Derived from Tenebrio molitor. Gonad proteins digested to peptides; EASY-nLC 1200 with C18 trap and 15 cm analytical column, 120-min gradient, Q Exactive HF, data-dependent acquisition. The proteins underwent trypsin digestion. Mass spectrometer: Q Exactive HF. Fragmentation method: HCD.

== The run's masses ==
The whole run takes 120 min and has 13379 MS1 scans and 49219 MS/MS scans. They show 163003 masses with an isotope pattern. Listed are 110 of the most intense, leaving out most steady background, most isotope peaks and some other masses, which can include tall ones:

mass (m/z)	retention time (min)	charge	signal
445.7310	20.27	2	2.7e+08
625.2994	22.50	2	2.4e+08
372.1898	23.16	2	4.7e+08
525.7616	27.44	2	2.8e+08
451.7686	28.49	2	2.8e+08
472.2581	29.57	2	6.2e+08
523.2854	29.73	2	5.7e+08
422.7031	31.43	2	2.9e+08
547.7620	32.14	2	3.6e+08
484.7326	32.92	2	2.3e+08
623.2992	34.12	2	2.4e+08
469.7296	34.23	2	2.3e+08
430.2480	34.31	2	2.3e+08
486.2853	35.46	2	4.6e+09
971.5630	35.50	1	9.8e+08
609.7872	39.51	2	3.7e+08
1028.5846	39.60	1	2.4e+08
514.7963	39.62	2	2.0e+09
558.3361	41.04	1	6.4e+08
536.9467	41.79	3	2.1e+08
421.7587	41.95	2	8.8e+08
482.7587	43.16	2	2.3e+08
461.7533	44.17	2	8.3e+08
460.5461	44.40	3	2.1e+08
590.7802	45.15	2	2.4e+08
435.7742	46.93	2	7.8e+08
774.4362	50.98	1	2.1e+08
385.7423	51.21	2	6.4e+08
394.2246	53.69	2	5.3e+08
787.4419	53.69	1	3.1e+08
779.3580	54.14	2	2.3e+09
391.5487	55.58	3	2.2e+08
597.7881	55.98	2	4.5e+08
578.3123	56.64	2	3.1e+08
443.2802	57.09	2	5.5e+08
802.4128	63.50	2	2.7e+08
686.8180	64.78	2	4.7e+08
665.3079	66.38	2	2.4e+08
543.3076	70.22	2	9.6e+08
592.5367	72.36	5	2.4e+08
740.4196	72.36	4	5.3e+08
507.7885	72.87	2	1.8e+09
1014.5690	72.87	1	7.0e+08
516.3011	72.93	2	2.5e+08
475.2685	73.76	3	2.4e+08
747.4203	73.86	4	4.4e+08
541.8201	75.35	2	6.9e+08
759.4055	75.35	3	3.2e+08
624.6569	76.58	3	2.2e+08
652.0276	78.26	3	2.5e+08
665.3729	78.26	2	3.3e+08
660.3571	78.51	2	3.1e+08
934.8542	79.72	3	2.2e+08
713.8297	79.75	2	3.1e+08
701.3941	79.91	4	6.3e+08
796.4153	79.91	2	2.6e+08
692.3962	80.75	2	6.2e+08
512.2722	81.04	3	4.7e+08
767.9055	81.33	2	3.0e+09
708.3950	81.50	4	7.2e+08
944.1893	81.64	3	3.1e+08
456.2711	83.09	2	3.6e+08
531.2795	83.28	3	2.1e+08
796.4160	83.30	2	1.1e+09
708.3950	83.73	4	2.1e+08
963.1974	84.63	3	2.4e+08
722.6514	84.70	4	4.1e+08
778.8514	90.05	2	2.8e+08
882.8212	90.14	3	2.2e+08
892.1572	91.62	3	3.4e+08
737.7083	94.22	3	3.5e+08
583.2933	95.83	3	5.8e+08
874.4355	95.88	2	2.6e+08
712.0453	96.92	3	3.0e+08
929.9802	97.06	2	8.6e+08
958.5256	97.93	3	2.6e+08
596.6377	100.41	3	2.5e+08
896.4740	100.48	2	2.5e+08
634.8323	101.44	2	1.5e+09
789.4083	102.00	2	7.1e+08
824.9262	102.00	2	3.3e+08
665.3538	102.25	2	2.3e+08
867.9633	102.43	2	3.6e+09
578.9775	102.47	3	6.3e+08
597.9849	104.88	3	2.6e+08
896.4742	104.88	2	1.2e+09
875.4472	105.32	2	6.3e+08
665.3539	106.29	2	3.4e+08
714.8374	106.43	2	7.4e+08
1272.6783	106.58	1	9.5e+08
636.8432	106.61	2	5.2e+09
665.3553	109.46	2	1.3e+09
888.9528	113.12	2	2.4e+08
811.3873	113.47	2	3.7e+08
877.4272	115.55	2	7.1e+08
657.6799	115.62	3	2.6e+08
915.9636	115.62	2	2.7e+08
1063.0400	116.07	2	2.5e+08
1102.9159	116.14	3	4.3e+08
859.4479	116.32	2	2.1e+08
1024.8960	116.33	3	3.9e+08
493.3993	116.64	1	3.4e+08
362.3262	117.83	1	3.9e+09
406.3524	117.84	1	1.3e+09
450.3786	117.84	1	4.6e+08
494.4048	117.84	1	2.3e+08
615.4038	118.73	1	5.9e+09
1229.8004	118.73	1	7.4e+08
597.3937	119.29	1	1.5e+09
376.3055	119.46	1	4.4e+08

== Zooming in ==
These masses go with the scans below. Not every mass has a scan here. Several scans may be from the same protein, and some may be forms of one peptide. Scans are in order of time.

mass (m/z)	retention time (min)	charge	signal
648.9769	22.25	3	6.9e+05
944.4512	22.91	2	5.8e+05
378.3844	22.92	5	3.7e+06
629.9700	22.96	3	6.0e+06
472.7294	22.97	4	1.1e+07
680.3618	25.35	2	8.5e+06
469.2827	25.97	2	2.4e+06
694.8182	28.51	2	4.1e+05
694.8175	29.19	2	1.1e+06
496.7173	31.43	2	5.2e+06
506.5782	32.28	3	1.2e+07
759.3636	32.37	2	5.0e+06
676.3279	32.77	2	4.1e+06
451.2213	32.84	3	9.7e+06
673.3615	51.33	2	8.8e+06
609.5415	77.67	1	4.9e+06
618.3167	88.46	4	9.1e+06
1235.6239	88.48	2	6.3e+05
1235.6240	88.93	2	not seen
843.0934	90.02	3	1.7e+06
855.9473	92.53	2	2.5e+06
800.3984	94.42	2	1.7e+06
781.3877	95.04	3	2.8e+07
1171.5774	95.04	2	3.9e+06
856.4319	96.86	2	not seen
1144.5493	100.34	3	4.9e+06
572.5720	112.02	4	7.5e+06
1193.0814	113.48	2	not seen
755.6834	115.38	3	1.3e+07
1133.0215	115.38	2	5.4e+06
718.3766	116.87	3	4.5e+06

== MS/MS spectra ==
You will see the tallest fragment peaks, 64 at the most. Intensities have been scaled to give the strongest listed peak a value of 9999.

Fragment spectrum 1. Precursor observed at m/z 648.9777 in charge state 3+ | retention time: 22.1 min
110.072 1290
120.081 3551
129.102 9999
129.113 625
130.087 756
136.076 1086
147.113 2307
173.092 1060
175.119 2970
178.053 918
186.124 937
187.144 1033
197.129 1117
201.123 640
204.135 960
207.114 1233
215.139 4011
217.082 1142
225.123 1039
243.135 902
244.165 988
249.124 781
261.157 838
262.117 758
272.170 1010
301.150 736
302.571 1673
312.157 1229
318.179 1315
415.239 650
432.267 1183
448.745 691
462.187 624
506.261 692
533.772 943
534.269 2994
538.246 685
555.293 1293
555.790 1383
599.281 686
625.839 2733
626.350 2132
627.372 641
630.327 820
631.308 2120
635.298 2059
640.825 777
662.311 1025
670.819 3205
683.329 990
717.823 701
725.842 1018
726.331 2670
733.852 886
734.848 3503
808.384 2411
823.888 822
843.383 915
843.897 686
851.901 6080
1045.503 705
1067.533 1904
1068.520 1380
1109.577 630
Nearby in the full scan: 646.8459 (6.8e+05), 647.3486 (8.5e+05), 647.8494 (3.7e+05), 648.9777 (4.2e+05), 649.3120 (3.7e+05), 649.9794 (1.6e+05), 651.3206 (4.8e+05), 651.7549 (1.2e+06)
Interpretation: ELSFQAEEDRKNH[Carbamidomethyl]ER
Match confidence: 0.45
Also possible: ELSFQAEEDRKNHE[Carbamidomethyl]R - 0.20; ELSFQAEEDRK[Carbamidomethyl]NHER - 0.10; something unlisted - 0.25
Source protein: Myosin heavy chain, muscle (GEV33_005107, A0A8J6HQ90), if the peptide is right
Annotation, taking the likeliest candidate:
  110.07 immonium H
  120.08 immonium F
  129.11 immonium R
  175.12 y1
  215.14 a2
  225.12 b2-H2O
  243.14 b2
  312.16 b3-H2O
  448.75 y6(2+)
  506.26 y7(2+)
  635.30 y9(2+)
  662.31 y10-NH3(2+)
  670.82 y10(2+)
  725.84 y11-H2O(2+)
  726.33 y11-NH3(2+)
  734.85 y11(2+)
  808.38 y12(2+)
  843.38 y13-NH3(2+)
  851.90 y13(2+)

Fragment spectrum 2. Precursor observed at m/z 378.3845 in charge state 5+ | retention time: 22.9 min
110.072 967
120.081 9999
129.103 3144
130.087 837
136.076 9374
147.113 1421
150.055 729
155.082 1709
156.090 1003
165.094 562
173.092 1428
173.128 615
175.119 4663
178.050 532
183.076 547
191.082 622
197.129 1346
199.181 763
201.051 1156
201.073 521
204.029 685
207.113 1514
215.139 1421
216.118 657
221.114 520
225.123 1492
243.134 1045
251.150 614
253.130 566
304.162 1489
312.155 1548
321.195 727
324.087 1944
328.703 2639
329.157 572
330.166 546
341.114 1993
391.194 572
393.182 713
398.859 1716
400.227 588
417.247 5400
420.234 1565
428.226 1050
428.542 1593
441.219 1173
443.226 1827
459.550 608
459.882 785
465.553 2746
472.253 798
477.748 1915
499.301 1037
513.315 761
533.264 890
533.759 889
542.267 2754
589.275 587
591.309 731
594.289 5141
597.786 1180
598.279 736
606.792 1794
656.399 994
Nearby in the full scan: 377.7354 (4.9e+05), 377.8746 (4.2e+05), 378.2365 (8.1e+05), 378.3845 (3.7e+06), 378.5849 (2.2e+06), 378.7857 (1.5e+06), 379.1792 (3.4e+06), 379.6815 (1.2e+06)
Interpretation: ELSFQAEEDRKNHER
Match confidence: 0.99
Source protein: Myosin heavy chain, muscle (GEV33_005107, A0A8J6HQ90)
Annotation:
  110.07 immonium H
  120.08 immonium F
  175.12 y1
  215.14 a2
  221.11 y3(2+)
  225.12 b2-H2O
  243.13 b2
  304.16 y2
  312.16 b3-H2O
  330.17 b3
  420.23 y6(2+)
  428.54 y10(3+)
  441.22 y3
  477.75 y7(2+)
  533.26 y8-H2O(2+)
  533.76 y8-NH3(2+)
  542.27 y8(2+)
  597.79 y9-H2O(2+)
  598.28 y9-NH3(2+)
  606.79 y9(2+)

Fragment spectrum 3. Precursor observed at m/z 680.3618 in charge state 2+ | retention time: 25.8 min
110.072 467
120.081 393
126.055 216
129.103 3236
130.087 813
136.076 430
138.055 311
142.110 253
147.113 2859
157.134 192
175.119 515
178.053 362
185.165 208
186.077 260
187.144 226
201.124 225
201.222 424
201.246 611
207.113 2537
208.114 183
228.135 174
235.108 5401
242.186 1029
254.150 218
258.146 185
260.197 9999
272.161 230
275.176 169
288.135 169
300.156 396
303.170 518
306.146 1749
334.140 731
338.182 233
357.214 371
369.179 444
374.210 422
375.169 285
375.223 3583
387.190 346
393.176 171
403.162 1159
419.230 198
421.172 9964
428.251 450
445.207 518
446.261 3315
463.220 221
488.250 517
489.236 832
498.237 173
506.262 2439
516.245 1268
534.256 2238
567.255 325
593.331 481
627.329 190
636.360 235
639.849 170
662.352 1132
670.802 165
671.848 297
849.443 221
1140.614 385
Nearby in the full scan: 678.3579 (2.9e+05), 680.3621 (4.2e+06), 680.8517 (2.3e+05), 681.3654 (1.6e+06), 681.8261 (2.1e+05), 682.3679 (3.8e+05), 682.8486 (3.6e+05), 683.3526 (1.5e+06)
Interpretation: no confident match

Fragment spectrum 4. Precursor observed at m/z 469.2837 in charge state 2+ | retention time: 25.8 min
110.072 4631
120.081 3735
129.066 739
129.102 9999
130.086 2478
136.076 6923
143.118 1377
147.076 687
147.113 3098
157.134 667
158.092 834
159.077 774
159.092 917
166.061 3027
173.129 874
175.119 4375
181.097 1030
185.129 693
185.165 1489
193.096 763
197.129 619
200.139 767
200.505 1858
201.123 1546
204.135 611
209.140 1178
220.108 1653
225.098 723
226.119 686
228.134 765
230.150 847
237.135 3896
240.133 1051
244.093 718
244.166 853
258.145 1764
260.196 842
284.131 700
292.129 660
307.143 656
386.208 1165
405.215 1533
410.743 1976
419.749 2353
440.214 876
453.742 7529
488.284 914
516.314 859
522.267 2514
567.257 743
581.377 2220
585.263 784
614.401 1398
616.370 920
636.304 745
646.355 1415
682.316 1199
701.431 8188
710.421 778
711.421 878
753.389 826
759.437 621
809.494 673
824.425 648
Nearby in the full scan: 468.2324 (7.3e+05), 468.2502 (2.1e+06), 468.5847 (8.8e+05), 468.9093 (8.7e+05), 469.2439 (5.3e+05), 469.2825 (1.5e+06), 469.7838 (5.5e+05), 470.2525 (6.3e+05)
Interpretation: VHSINVLR
Match confidence: 0.75
Also possible: something unlisted - 0.25
Source protein: RRM domain-containing protein (GEV33_013798, A0A8J6H6K0), if the peptide is right
Annotation:
  110.07 immonium H
  158.09 y1-NH3
  175.12 y1
  209.14 a2
  237.14 b2
  410.74 y7-H2O(2+)
  419.75 y7(2+)
  614.40 y5
  701.43 y6

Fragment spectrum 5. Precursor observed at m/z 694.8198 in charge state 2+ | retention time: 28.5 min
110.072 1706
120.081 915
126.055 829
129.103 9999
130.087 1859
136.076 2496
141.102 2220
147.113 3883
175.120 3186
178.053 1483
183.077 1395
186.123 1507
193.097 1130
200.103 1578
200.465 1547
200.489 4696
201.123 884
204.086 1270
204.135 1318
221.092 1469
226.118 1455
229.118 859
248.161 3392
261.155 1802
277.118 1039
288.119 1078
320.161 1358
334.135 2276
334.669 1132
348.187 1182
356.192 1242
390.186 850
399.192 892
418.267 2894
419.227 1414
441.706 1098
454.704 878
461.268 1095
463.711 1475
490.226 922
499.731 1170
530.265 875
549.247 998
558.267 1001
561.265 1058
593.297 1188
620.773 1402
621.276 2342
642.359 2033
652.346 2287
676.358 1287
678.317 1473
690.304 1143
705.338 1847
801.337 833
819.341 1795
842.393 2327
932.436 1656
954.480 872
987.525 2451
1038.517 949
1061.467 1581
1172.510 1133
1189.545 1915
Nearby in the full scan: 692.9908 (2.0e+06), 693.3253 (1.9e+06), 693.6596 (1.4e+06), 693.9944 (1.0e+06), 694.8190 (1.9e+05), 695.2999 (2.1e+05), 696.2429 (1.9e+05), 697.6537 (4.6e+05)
Interpretation: AQQELEEAEE[Carbamidomethyl]R
Match confidence: 0.40
Also possible: AQQELEEAE[Carbamidomethyl]ER - 0.35; something unlisted - 0.25
Source protein: Myosin heavy chain, muscle (GEV33_005107, A0A8J6HQ90), if the peptide is right
Annotation, taking the likeliest candidate:
  175.12 y1
  183.08 b2-NH3
  200.10 b2
  490.23 y3
  561.27 y4
  690.30 y5
  801.34 y6-H2O
  819.34 y6
  932.44 y7
  1061.47 y8
  1172.51 y9-NH3
  1189.55 y9

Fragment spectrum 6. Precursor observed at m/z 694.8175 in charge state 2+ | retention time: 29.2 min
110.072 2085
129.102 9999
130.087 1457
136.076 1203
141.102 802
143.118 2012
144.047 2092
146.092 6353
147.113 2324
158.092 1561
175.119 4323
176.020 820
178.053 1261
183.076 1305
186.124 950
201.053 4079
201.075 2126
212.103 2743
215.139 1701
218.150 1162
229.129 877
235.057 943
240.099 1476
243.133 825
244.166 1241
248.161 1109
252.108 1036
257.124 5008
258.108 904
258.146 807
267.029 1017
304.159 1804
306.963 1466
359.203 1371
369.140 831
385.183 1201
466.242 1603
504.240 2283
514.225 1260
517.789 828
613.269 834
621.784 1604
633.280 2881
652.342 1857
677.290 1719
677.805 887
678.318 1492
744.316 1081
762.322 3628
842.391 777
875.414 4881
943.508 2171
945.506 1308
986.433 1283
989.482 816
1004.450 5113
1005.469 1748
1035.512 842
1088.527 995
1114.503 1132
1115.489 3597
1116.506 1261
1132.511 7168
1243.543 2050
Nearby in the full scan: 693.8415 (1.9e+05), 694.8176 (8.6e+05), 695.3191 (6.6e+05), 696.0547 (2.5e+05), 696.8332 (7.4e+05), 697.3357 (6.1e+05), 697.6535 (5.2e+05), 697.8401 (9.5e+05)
Interpretation: [Carbamidomethyl]-AQQELEEAEER
Match confidence: 0.70
Also possible: something unlisted - 0.30
Source protein: Myosin heavy chain, muscle (GEV33_005107, A0A8J6HQ90), if the peptide is right
Annotation:
  158.09 y1-NH3
  175.12 y1
  215.14 int EL-CO
  229.13 a2
  240.10 b2-NH3
  243.13 int EL
  257.12 b2
  258.11 int QE
  304.16 y2
  385.18 b3
  504.24 y4
  514.23 b4
  621.78 y10-H2O(2+)
  633.28 y5
  744.32 y6-H2O
  762.32 y6
  875.41 y7
  986.43 y8-H2O
  1004.45 y8
  1114.50 y9-H2O
  1115.49 y9-NH3
  1132.51 y9
  1243.54 y10-NH3

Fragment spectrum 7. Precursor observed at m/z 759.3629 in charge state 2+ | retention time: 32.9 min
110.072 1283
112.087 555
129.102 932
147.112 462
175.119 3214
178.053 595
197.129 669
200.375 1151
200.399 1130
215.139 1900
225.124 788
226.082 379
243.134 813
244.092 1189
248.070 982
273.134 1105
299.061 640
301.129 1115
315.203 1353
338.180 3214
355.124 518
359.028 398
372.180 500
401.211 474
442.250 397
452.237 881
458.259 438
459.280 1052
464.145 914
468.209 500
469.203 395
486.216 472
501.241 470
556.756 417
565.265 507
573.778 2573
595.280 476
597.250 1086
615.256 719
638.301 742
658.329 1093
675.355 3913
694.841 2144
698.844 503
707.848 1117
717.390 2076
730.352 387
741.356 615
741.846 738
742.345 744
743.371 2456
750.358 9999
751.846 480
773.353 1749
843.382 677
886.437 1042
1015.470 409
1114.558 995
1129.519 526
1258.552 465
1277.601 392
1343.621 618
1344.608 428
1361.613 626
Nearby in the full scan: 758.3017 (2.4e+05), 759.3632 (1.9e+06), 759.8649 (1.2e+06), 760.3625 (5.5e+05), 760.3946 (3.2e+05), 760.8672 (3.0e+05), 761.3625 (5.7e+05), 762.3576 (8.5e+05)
Interpretation: ELENELDSEQRR
Match confidence: 0.99
Source protein: Myosin heavy chain, muscle (GEV33_005107, A0A8J6HQ90)
Annotation:
  112.09 immonium R-NH3
  175.12 y1
  215.14 a2
  225.12 b2-H2O
  226.08 int EN-H2O
  243.13 b2
  244.09 int EN
  372.18 b3
  442.25 y3-NH3
  452.24 y7(2+)
  459.28 y3
  468.21 b4-H2O
  486.22 b4
  501.24 int SEQR
  565.27 y9-NH3(2+)
  573.78 y9(2+)
  597.25 b5-H2O
  615.26 b5
  638.30 y10(2+)
  658.33 y5-NH3
  675.36 y5
  694.84 y11(2+)
  750.36 p-H2O(2+)
  773.35 y6-NH3
  843.38 b7
  886.44 y7-NH3
  1015.47 y8-NH3
  1129.52 y9-NH3
  1258.55 y10-NH3
  1343.62 b11

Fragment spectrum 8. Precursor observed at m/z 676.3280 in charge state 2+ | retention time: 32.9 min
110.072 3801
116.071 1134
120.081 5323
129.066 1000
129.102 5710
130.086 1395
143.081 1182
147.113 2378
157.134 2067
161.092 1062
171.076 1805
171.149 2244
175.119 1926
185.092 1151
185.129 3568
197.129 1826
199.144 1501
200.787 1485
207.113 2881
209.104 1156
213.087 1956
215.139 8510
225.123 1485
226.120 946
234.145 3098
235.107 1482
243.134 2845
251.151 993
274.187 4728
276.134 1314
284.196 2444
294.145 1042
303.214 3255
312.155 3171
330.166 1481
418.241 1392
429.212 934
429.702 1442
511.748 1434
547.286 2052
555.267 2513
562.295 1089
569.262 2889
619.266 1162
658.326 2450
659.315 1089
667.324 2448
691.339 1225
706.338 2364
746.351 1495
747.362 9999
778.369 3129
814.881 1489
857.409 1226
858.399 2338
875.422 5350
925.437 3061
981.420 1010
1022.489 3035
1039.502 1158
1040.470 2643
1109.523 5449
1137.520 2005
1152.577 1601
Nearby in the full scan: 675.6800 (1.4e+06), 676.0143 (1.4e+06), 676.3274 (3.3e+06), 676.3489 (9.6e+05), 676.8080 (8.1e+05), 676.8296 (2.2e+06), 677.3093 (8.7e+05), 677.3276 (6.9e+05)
Interpretation: ELSFQAEEDRK
Match confidence: 0.99
Source protein: Myosin heavy chain, muscle (GEV33_005107, A0A8J6HQ90)
Annotation:
  120.08 immonium F
  129.10 y1-H2O
  130.09 y1-NH3
  147.11 y1
  207.11 int SF-CO
  215.14 a2
  225.12 b2-H2O
  235.11 int SF
  243.13 b2
  276.13 int FQ
  303.21 y2
  312.16 b3-H2O
  330.17 b3
  418.24 y3
  429.21 y7-H2O(2+)
  429.70 y7-NH3(2+)
  511.75 y8(2+)
  547.29 y4
  555.27 y9(2+)
  658.33 b6-H2O
  667.32 p-H2O(2+)
  747.36 y6
  857.41 y7-H2O
  858.40 y7-NH3
  875.42 y7
  1022.49 y8
  1109.52 y9

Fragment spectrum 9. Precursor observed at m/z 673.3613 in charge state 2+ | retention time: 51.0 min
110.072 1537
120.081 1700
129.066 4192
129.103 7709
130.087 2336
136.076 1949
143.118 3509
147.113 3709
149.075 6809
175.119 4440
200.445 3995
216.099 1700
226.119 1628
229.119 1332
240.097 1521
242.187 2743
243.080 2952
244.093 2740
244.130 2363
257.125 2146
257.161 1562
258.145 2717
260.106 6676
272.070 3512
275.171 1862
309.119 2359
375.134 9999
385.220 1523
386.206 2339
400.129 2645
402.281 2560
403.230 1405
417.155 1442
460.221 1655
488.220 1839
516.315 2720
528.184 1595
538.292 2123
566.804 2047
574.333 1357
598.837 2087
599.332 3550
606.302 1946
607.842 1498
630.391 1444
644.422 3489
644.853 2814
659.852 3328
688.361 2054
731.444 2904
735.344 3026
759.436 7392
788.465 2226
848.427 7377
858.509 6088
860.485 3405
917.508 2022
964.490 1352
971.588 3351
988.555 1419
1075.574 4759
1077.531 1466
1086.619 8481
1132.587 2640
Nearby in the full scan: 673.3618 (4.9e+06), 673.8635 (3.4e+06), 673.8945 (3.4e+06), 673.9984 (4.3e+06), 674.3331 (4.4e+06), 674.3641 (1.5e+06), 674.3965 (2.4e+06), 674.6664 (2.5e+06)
Interpretation: MQDLVDKLQQK
Match confidence: 0.99
Source protein: Myosin heavy chain, muscle (GEV33_005107, A0A8J6HQ90)
Annotation:
  129.10 y1-H2O
  130.09 y1-NH3
  147.11 y1
  243.08 b2-NH3
  257.16 y2-H2O
  258.15 y2-NH3
  260.11 b2
  275.17 y2
  375.13 b3
  385.22 y3-H2O
  386.21 y3-NH3
  403.23 y3
  460.22 a4
  488.22 b4
  516.32 y4
  598.84 y10-H2O(2+)
  599.33 y10-NH3(2+)
  607.84 y10(2+)
  759.44 y6
  858.51 y7
  971.59 y8
  1086.62 y9

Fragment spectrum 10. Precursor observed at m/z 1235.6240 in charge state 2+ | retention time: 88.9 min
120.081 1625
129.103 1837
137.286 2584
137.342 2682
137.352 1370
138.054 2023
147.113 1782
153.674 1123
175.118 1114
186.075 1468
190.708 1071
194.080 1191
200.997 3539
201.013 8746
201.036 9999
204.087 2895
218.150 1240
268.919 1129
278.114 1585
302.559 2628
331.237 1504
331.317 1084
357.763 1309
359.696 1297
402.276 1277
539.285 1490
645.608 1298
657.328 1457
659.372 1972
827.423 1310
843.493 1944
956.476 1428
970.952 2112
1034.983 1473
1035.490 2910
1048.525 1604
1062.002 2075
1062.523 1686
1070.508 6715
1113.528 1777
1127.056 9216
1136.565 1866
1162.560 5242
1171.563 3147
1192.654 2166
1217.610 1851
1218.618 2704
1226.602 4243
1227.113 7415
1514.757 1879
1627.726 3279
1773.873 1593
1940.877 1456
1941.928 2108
Interpretation: KAQQELEEAEERADLAEQAIAK
Match confidence: 0.90
Source protein: Myosin heavy chain, muscle (GEV33_005107, A0A8J6HQ90)
Annotation:
  129.10 y1-H2O
  147.11 y1
  218.15 y2
  331.24 y3
  402.28 y4
  659.37 y6
  827.42 b7
  843.49 y8
  956.48 b8
  970.95 b17(2+)
  1034.98 b18(2+)
  1035.49 b18(2+) M+1
  1062.00 b19-NH3(2+)
  1070.51 b19(2+)
  1127.06 b20(2+)
  1162.56 b21(2+)
  1171.56 y21(2+)
  1226.60 p-H2O(2+)
  1227.11 p-NH3(2+)
  1514.76 y14
  1627.73 b14

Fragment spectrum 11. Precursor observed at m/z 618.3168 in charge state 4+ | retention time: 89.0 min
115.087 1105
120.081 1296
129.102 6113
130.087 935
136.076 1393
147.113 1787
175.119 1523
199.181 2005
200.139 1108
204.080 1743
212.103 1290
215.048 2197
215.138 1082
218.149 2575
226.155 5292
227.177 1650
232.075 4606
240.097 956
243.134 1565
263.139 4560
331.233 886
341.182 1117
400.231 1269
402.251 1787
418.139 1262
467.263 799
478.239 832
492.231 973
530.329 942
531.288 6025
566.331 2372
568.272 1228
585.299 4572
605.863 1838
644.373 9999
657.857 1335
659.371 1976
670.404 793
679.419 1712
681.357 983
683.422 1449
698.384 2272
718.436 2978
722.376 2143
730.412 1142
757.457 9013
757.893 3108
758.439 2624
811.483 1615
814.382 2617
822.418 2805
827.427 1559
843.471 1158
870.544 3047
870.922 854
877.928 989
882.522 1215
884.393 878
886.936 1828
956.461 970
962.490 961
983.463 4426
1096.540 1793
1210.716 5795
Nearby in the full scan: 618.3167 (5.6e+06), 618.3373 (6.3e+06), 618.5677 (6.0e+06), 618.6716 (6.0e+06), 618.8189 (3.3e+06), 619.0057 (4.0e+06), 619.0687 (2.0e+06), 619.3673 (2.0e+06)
Same neutral mass as scan 10, at another charge and at about the same time. Shared peaks include that scan's b7, b8, y1, y2, y3 and y6.
Interpretation: KAQQELEEAEERADLAEQAIAK
Match confidence: 0.99
Source protein: Myosin heavy chain, muscle (GEV33_005107, A0A8J6HQ90)
Annotation:
  129.10 y1-H2O
  130.09 y1-NH3
  147.11 y1
  200.14 b2
  218.15 y2
  331.23 y3
  341.18 b6-NH3(2+)
  530.33 y5
  568.27 b5-NH3
  585.30 b5
  657.86 y12(2+)
  659.37 y6
  681.36 b6-NH3
  698.38 b6
  722.38 y13(2+)
  730.41 y7
  757.89 y14(2+)
  814.38 b14(2+)
  822.42 y15(2+)
  827.43 b7
  870.92 b15(2+)
  877.93 y16-H2O(2+)
  886.94 y16(2+)
  956.46 b8
Probably mixed in: AC[Carbamidomethyl]ADPKPGSVILLENLR [z=3] - y1 175.12, b2 232.08, b4 418.14, y4 531.29, y5 644.37, y6 757.46, y7 870.54, b9 884.39, b10 983.46, b11 1096.54, y11 1210.72

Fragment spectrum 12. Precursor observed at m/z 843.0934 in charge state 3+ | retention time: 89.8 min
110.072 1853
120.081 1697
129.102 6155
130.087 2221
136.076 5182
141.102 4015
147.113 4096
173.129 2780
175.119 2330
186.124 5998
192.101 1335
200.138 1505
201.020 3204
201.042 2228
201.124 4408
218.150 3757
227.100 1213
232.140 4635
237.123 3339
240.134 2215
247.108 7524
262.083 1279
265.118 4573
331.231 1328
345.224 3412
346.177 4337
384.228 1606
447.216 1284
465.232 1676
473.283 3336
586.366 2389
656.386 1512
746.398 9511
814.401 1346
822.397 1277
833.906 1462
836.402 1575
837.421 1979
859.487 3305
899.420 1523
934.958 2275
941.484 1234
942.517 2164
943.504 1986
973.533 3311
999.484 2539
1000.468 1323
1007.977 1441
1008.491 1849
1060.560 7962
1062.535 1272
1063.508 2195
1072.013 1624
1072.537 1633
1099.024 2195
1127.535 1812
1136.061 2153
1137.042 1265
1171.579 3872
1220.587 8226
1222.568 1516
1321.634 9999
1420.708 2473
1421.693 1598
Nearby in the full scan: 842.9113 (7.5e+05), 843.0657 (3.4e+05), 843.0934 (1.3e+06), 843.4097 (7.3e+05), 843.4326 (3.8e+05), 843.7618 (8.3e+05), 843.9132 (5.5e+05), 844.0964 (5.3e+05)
Interpretation: [Carbamidomethyl]-KAQQELEEAEERADLAEQAIAK
Match confidence: 0.30
Also possible: K[Carbamidomethyl]AQQELEEAEERADLAEQAIAK - 0.05; something unlisted - 0.65
Source protein: Myosin heavy chain, muscle (GEV33_005107, A0A8J6HQ90), if the peptide is right
Annotation, taking the likeliest candidate:
  129.10 y1-H2O
  130.09 y1-NH3
  147.11 y1
  186.12 b1
  200.14 y2-H2O
  201.12 y2-NH3
  218.15 y2
  240.13 b2-NH3
  331.23 y3
  384.23 int QAIA
  837.42 p-NH3(3+)
  934.96 b16(2+)
  941.48 y9-NH3
  999.48 b17(2+)
  1063.51 b18(2+)
  1099.02 b19(2+)
  1127.54 y20-NH3(2+)
  1136.06 y20(2+)
  1171.58 y21(2+)

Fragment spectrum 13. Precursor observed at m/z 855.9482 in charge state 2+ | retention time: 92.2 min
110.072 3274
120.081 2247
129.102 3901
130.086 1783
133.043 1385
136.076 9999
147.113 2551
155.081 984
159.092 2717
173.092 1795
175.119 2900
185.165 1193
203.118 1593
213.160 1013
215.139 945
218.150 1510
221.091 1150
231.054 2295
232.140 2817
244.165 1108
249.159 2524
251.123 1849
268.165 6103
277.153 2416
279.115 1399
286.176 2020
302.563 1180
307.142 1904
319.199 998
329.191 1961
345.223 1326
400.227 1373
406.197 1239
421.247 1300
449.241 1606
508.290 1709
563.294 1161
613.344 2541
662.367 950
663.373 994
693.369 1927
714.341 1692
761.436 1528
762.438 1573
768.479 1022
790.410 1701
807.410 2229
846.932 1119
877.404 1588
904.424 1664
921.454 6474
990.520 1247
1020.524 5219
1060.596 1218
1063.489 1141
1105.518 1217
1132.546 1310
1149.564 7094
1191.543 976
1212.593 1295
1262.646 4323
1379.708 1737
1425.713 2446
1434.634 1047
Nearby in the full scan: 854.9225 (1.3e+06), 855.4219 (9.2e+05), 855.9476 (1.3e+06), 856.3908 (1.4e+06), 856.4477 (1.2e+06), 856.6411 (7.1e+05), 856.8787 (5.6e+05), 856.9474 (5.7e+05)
Interpretation: ATIYLEVNNGQYLGR
Match confidence: 0.99
Source protein: Uncharacterized protein (GEV33_012131, A0A8J6H9U8)
Annotation:
  136.08 immonium Y
  155.08 b2-H2O
  173.09 b2
  175.12 y1
  215.14 int TI
  232.14 y2
  249.16 int IY-CO
  268.17 b3-H2O
  277.15 int IY
  286.18 b3
  345.22 y3
  406.20 int YLE
  421.25 a4
  449.24 b4
  508.29 y4
  693.37 y6
  807.41 y7
  846.93 p-H2O(2+)
  904.42 y8-NH3
  921.45 y8
  1020.52 y9
  1132.55 y10-NH3
  1149.56 y10
  1262.65 y11
  1425.71 y12

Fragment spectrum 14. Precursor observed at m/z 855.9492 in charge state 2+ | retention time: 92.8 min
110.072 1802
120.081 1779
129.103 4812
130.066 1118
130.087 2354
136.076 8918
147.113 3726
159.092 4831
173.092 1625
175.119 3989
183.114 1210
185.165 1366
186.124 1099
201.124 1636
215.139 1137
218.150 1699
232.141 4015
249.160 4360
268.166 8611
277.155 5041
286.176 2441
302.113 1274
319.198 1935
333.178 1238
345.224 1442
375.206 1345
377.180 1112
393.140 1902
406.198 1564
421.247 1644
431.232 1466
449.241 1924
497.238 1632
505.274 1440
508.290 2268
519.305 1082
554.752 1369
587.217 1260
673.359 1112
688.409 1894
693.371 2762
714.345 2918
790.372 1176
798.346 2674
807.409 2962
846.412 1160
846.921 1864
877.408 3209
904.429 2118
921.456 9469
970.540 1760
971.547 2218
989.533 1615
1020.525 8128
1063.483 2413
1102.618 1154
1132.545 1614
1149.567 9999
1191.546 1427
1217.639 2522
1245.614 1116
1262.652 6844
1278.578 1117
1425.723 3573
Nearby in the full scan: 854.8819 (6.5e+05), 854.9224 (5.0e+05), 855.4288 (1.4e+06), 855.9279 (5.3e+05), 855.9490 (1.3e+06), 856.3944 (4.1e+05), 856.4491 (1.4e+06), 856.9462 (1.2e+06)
Same precursor as scan 13. Shared peaks include scan 13's y4, y6, y7, y8, y9, y10, y11 and y12.
Interpretation: ATIYLEVNNGQYLGR
Match confidence: 0.90
Source protein: Uncharacterized protein (GEV33_012131, A0A8J6H9U8)
Annotation:
  136.08 immonium Y
  173.09 b2
  175.12 y1
  215.14 int TI
  232.14 y2
  249.16 int IY-CO
  268.17 b3-H2O
  277.16 int IY
  286.18 b3
  345.22 y3
  406.20 int YLE
  421.25 a4
  431.23 b4-H2O
  449.24 b4
  508.29 y4
  673.36 b6-H2O
  693.37 y6
  807.41 y7
  904.43 y8-NH3
  921.46 y8
  1020.53 y9
  1132.55 y10-NH3
  1149.57 y10
  1245.61 y11-NH3
  1262.65 y11
  1425.72 y12
Probably mixed in: RAEIEDYWQSLTAK [z=2] - y1 147.11, y2 218.15, y3 319.20, b6 714.35, b7 877.41, b8 1063.48, b9 1191.55, b10 1278.58

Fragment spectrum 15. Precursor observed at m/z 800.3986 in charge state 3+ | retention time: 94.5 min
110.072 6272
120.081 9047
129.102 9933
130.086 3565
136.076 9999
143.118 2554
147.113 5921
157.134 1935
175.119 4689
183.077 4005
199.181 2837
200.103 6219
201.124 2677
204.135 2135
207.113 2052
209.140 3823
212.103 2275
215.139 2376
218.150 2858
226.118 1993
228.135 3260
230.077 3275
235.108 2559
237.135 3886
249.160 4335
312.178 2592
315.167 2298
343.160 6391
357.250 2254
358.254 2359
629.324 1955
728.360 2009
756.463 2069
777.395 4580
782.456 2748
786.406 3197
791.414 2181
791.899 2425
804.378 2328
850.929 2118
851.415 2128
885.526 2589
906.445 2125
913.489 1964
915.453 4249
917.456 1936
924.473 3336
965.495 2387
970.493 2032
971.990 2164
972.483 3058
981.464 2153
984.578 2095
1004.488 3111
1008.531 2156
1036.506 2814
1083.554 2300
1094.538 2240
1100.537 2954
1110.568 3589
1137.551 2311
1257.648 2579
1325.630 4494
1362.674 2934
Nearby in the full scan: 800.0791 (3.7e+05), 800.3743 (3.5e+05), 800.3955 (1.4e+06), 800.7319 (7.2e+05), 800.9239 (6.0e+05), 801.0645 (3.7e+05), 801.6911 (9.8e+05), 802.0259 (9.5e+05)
Interpretation: AQQELEEAEE[Carbamidomethyl]RADLAEQAIAK
Match confidence: 0.10
Also possible: AQQELEEAE[Carbamidomethyl]ERADLAEQAIAK - 0.10; AQQELEEAEERAD[Carbamidomethyl]LAEQAIAK - 0.10; AQQELEEAEERADLAE[Carbamidomethyl]QAIAK - 0.10; something unlisted - 0.60
Source protein: Myosin heavy chain, muscle (GEV33_005107, A0A8J6HQ90), if the peptide is right
Annotation, taking the likeliest candidate:
  129.10 y1-H2O
  130.09 y1-NH3
  147.11 y1
  183.08 b2-NH3
  200.10 b2
  201.12 y2-NH3
  218.15 y2
  777.40 y14-H2O(2+)
  786.41 y14(2+)
  850.93 y15(2+)
  906.45 y16-H2O(2+)
  915.45 y16(2+)
  971.99 y17(2+)
  972.48 y17(2+) M+1
  1036.51 y18(2+)
  1100.54 y19(2+)

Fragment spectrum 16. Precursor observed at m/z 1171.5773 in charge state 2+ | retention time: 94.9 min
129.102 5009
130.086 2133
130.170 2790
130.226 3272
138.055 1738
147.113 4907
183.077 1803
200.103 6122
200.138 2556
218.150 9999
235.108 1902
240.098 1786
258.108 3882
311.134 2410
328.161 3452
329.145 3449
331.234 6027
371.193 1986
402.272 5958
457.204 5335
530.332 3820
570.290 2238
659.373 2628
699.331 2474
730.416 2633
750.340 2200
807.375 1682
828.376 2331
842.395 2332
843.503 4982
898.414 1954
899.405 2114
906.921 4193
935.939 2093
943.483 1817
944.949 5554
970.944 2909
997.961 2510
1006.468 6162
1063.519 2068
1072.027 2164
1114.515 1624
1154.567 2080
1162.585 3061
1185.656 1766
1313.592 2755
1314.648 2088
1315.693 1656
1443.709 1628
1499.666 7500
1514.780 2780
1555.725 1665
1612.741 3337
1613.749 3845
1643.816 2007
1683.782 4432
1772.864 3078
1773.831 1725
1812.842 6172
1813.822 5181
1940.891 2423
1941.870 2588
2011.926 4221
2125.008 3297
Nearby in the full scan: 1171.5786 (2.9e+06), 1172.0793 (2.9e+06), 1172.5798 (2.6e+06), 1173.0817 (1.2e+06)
Compared with scan 10, the neutral mass is about 128.09 Da lighter. Shared peaks include scan 10's y1, y2, y3, y4, y6, y8 and y14. Shifted by that mass, divided by the ion's charge: scan 10's b7 to 699.33 (b6 here), b8 to 828.38 (b7 here), b17(2+) to 906.92 (b16(2+) here), b18(2+) to 970.94 (b17(2+) here), b19(2+) to 1006.47 (b18(2+) here).
Interpretation: AQQELEEAEERADLAEQAIAK
Match confidence: 0.99
Source protein: Myosin heavy chain, muscle (GEV33_005107, A0A8J6HQ90)
Annotation:
  129.10 y1-H2O
  130.09 y1-NH3
  147.11 y1
  183.08 b2-NH3
  200.10 b2
  200.14 y2-H2O
  218.15 y2
  240.10 int QE-H2O
  258.11 int QE
  311.13 b3-NH3
  328.16 b3
  329.15 int AEQ
  331.23 y3
  371.19 int QEL
  402.27 y4
  457.20 b4
  530.33 y5
  570.29 b5
  659.37 y6
  699.33 b6
  730.42 y7
  750.34 b13(2+)
  828.38 b7
  842.40 b15(2+)
  843.50 y8
  898.41 b16-NH3(2+)
  899.41 b8
  906.92 b16(2+)
  943.48 y17(2+)
  970.94 b17(2+)
  997.96 b18-NH3(2+)
  1006.47 b18(2+)
  1063.52 y19-NH3(2+)
  1072.03 y19(2+)
  1162.59 p-H2O(2+)
  1185.66 y11
  1313.59 b11
  1499.67 b13
  1514.78 y14
  1612.74 b14
  1613.75 b14 M+1
  1643.82 y15
  1683.78 b15
  1772.86 y16
  1812.84 b16
  1940.89 b17
  2011.93 b18
  2125.01 b19

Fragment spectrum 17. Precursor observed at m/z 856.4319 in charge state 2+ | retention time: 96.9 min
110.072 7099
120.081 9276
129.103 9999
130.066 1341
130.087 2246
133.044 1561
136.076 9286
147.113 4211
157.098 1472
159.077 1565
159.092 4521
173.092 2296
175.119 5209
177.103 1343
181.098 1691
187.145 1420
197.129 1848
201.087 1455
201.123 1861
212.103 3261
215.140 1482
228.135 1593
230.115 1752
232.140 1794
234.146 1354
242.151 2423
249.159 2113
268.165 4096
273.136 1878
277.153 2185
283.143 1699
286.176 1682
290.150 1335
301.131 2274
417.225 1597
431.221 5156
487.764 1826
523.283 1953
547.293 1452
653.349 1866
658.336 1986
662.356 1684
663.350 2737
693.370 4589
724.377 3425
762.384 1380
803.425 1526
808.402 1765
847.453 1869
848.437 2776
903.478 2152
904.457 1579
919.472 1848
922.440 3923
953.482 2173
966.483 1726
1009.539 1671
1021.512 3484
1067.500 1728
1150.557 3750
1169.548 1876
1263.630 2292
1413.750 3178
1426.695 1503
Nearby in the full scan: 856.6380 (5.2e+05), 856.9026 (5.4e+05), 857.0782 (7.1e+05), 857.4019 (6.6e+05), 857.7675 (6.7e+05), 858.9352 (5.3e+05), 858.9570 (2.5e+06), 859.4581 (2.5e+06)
Compared with scan 14, the neutral mass is about 0.97 Da heavier. Recurring here: that scan's b2, b3, y1, y2 and y6. Moved by the same mass: that scan's y8 to 922.44, y9 to 1021.51, y10 to 1150.56, y11 to 1263.63, y12 to 1426.70.
Interpretation: ATIYLEVNN[Deamidated]GQYLGR
Match confidence: 0.90
Source protein: Uncharacterized protein (GEV33_012131, A0A8J6H9U8)
Annotation:
  136.08 immonium Y
  173.09 b2
  175.12 y1
  232.14 y2
  268.17 b3-H2O
  286.18 b3
  693.37 y6
  808.40 y7
  922.44 y8
  1021.51 y9
  1150.56 y10
  1263.63 y11
  1426.70 y12

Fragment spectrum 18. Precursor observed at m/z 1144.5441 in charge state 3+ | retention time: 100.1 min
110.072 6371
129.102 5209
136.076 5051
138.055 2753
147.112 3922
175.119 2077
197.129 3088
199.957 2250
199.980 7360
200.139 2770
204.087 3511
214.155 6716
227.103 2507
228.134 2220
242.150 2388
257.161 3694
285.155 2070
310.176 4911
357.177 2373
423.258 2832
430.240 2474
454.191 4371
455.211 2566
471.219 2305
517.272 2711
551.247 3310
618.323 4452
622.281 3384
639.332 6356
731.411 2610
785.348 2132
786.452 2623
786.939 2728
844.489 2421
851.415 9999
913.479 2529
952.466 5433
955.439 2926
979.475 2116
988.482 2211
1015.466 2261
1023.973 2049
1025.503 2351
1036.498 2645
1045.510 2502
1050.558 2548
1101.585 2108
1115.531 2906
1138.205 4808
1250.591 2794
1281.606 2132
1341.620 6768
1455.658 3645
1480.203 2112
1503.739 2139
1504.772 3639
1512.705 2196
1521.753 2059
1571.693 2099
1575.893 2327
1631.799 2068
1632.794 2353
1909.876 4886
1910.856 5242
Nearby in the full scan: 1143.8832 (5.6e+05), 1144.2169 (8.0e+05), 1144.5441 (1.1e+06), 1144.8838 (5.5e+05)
Interpretation: not identified

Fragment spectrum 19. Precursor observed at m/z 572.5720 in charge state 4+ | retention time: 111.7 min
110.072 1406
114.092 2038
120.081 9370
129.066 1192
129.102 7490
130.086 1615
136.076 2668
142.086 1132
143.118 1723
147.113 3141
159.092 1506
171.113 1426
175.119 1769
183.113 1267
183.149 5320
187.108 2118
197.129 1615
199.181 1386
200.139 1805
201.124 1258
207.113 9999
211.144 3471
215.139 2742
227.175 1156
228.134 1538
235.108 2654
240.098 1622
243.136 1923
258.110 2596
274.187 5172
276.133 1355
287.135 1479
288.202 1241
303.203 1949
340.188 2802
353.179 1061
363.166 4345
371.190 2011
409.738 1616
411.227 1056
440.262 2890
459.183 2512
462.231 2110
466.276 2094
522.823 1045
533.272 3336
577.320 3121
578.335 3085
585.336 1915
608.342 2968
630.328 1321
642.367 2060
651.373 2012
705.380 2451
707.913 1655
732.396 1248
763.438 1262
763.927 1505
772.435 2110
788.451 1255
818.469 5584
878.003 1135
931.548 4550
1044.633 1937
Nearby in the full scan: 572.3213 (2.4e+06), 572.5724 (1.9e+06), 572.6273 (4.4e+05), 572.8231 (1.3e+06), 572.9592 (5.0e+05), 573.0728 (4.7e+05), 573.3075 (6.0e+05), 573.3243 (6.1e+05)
Interpretation: no confident match

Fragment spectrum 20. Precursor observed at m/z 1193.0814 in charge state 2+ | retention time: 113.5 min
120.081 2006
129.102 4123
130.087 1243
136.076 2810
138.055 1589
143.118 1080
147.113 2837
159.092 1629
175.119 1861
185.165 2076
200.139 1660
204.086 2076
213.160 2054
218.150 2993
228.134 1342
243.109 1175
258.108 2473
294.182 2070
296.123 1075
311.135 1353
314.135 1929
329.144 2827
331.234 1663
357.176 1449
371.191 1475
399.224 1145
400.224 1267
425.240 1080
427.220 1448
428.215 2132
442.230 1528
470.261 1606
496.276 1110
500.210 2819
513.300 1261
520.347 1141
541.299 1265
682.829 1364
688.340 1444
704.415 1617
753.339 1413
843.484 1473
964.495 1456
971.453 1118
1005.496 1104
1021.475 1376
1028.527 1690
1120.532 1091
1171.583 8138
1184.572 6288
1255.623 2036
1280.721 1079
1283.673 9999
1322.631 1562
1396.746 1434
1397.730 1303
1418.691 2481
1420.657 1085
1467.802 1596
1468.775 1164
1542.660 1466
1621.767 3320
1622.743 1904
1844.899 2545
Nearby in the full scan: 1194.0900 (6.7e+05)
Interpretation: [Carbamyl]-AQQELEEAEERADLAEQAIAK
Match confidence: 0.40
Also possible: something unlisted - 0.60
Source protein: Myosin heavy chain, muscle (GEV33_005107, A0A8J6HQ90), if the peptide is right
Annotation:
  129.10 y1-H2O
  130.09 y1-NH3
  147.11 y1
  200.14 y2-H2O
  218.15 y2
  243.11 b2
  331.23 y3
  500.21 b4
  513.30 y5-NH3
  843.48 y8
  1184.57 p-NH3(2+)
  1542.66 b13

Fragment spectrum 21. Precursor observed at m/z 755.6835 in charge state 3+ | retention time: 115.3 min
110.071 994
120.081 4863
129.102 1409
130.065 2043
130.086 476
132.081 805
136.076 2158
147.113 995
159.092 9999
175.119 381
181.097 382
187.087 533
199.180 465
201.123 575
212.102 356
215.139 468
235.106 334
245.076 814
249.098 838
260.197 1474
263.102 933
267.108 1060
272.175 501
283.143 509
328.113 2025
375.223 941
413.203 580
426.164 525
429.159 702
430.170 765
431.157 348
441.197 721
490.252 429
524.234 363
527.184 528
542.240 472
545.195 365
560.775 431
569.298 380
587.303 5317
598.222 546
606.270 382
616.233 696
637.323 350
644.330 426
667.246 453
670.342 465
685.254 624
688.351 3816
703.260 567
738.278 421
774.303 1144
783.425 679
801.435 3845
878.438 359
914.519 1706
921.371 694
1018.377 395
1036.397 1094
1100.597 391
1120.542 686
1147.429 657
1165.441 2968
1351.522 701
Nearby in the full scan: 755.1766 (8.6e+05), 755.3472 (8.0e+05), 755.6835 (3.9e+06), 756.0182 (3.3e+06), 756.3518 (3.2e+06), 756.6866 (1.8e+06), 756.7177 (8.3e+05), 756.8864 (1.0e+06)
Interpretation: EHYDASAFDEWLLTPDDLK
Match confidence: 0.99
Source protein: Uncharacterized protein (GEV33_012131, A0A8J6H9U8)
Annotation:
  110.07 immonium H
  120.08 immonium F
  129.10 y1-H2O
  130.09 y1-NH3
  136.08 immonium Y
  147.11 y1
  159.09 immonium W
  215.14 int LT
  235.11 int FD-CO
  245.08 int DE
  249.10 b2-H2O
  260.20 y2
  263.10 int FD
  267.11 b2
  328.11 int PDD
  375.22 y3
  429.16 int TPDD
  430.17 b3
  431.16 int DEW
  441.20 int PDDL
  490.25 y4
  527.18 b4-H2O
  545.20 b4
  569.30 y5-H2O
  587.30 y5
  598.22 b5-H2O
  616.23 b5
  670.34 y6-H2O
  685.25 b6-H2O
  688.35 y6
  703.26 b6
  774.30 b7
  783.43 y7-H2O
  801.44 y7
  914.52 y8
  921.37 b8
  1036.40 b9
  1100.60 y9
  1147.43 b10-H2O
  1165.44 b10
  1351.52 b11

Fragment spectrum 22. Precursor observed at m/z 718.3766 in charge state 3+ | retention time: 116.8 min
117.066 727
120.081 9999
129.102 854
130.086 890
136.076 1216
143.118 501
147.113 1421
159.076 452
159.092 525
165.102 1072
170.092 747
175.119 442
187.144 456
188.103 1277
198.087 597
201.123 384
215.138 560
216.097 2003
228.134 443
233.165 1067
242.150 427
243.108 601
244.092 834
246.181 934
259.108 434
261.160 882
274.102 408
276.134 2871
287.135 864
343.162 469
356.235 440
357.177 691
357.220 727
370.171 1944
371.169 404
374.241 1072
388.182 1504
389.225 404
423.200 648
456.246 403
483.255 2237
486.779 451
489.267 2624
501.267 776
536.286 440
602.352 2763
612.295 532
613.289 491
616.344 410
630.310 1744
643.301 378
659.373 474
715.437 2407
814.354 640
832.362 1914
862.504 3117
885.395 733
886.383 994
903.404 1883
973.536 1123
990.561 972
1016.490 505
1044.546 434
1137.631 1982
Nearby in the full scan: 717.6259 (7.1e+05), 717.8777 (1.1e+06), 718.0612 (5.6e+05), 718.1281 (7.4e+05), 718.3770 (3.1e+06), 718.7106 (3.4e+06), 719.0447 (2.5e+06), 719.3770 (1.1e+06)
Interpretation: not identified

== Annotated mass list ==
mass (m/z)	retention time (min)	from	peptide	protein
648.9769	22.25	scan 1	ELSFQAEEDRKNH[Carbamidomethyl]ER (only a guess)	Myosin heavy chain, muscle (A0A8J6HQ90), if the peptide is right
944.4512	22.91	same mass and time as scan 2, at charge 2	ELSFQAEEDRKNHER	Myosin heavy chain, muscle (A0A8J6HQ90)
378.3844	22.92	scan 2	ELSFQAEEDRKNHER	Myosin heavy chain, muscle (A0A8J6HQ90)
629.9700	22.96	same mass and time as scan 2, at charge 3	ELSFQAEEDRKNHER	Myosin heavy chain, muscle (A0A8J6HQ90)
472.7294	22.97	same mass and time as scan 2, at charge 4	ELSFQAEEDRKNHER	Myosin heavy chain, muscle (A0A8J6HQ90)
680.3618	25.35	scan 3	unlabelled	-
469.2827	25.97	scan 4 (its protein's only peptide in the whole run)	VHSINVLR (uncertain)	RRM domain-containing protein (A0A8J6H6K0), if the peptide is right (rests on one peptide)
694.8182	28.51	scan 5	AQQELEEAEE[Carbamidomethyl]R (only a guess)	Myosin heavy chain, muscle (A0A8J6HQ90), if the peptide is right
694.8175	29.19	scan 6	[Carbamidomethyl]-AQQELEEAEER (uncertain)	Myosin heavy chain, muscle (A0A8J6HQ90), if the peptide is right
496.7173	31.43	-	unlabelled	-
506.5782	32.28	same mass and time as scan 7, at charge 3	ELENELDSEQRR	Myosin heavy chain, muscle (A0A8J6HQ90)
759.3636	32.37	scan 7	ELENELDSEQRR	Myosin heavy chain, muscle (A0A8J6HQ90)
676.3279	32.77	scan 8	ELSFQAEEDRK	Myosin heavy chain, muscle (A0A8J6HQ90)
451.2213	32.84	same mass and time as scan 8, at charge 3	ELSFQAEEDRK	Myosin heavy chain, muscle (A0A8J6HQ90)
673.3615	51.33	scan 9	MQDLVDKLQQK	Myosin heavy chain, muscle (A0A8J6HQ90)
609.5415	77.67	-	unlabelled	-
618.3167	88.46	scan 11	KAQQELEEAEERADLAEQAIAK	Myosin heavy chain, muscle (A0A8J6HQ90)
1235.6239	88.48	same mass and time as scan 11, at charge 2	KAQQELEEAEERADLAEQAIAK	Myosin heavy chain, muscle (A0A8J6HQ90)
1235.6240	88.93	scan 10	KAQQELEEAEERADLAEQAIAK	Myosin heavy chain, muscle (A0A8J6HQ90)
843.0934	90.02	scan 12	[Carbamidomethyl]-KAQQELEEAEERADLAEQAIAK (only a guess)	Myosin heavy chain, muscle (A0A8J6HQ90), if the peptide is right
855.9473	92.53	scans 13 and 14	ATIYLEVNNGQYLGR	Uncharacterized protein (A0A8J6H9U8)
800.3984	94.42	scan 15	AQQELEEAEE[Carbamidomethyl]RADLAEQAIAK (only a guess)	Myosin heavy chain, muscle (A0A8J6HQ90), if the peptide is right
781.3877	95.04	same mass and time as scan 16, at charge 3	AQQELEEAEERADLAEQAIAK	Myosin heavy chain, muscle (A0A8J6HQ90)
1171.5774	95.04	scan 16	AQQELEEAEERADLAEQAIAK	Myosin heavy chain, muscle (A0A8J6HQ90)
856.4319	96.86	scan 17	ATIYLEVNN[Deamidated]GQYLGR	Uncharacterized protein (A0A8J6H9U8)
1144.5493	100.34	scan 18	unlabelled	-
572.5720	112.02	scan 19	unlabelled	-
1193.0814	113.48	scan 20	[Carbamyl]-AQQELEEAEERADLAEQAIAK (only a guess)	Myosin heavy chain, muscle (A0A8J6HQ90), if the peptide is right
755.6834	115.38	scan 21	EHYDASAFDEWLLTPDDLK	Uncharacterized protein (A0A8J6H9U8)
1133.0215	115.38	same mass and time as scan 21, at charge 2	EHYDASAFDEWLLTPDDLK	Uncharacterized protein (A0A8J6H9U8)
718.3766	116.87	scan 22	unlabelled	-

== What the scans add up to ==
- Scans 2, 7, 8, 9, 10, 11 and 16: 6 peptides of Myosin heavy chain, muscle (GEV33_005107, A0A8J6HQ90). These scans cover residues 2223-2234, 2251-2276 and 2300-2321 of its 2370 residues. Scans 1, 5, 6, 12, 15 and 20 may belong here too.
- Scans 13, 14, 17 and 21: 2 peptides of Uncharacterized protein (GEV33_012131, A0A8J6H9U8). These scans cover residues 381-399 and 1021-1035 of its 1262 residues.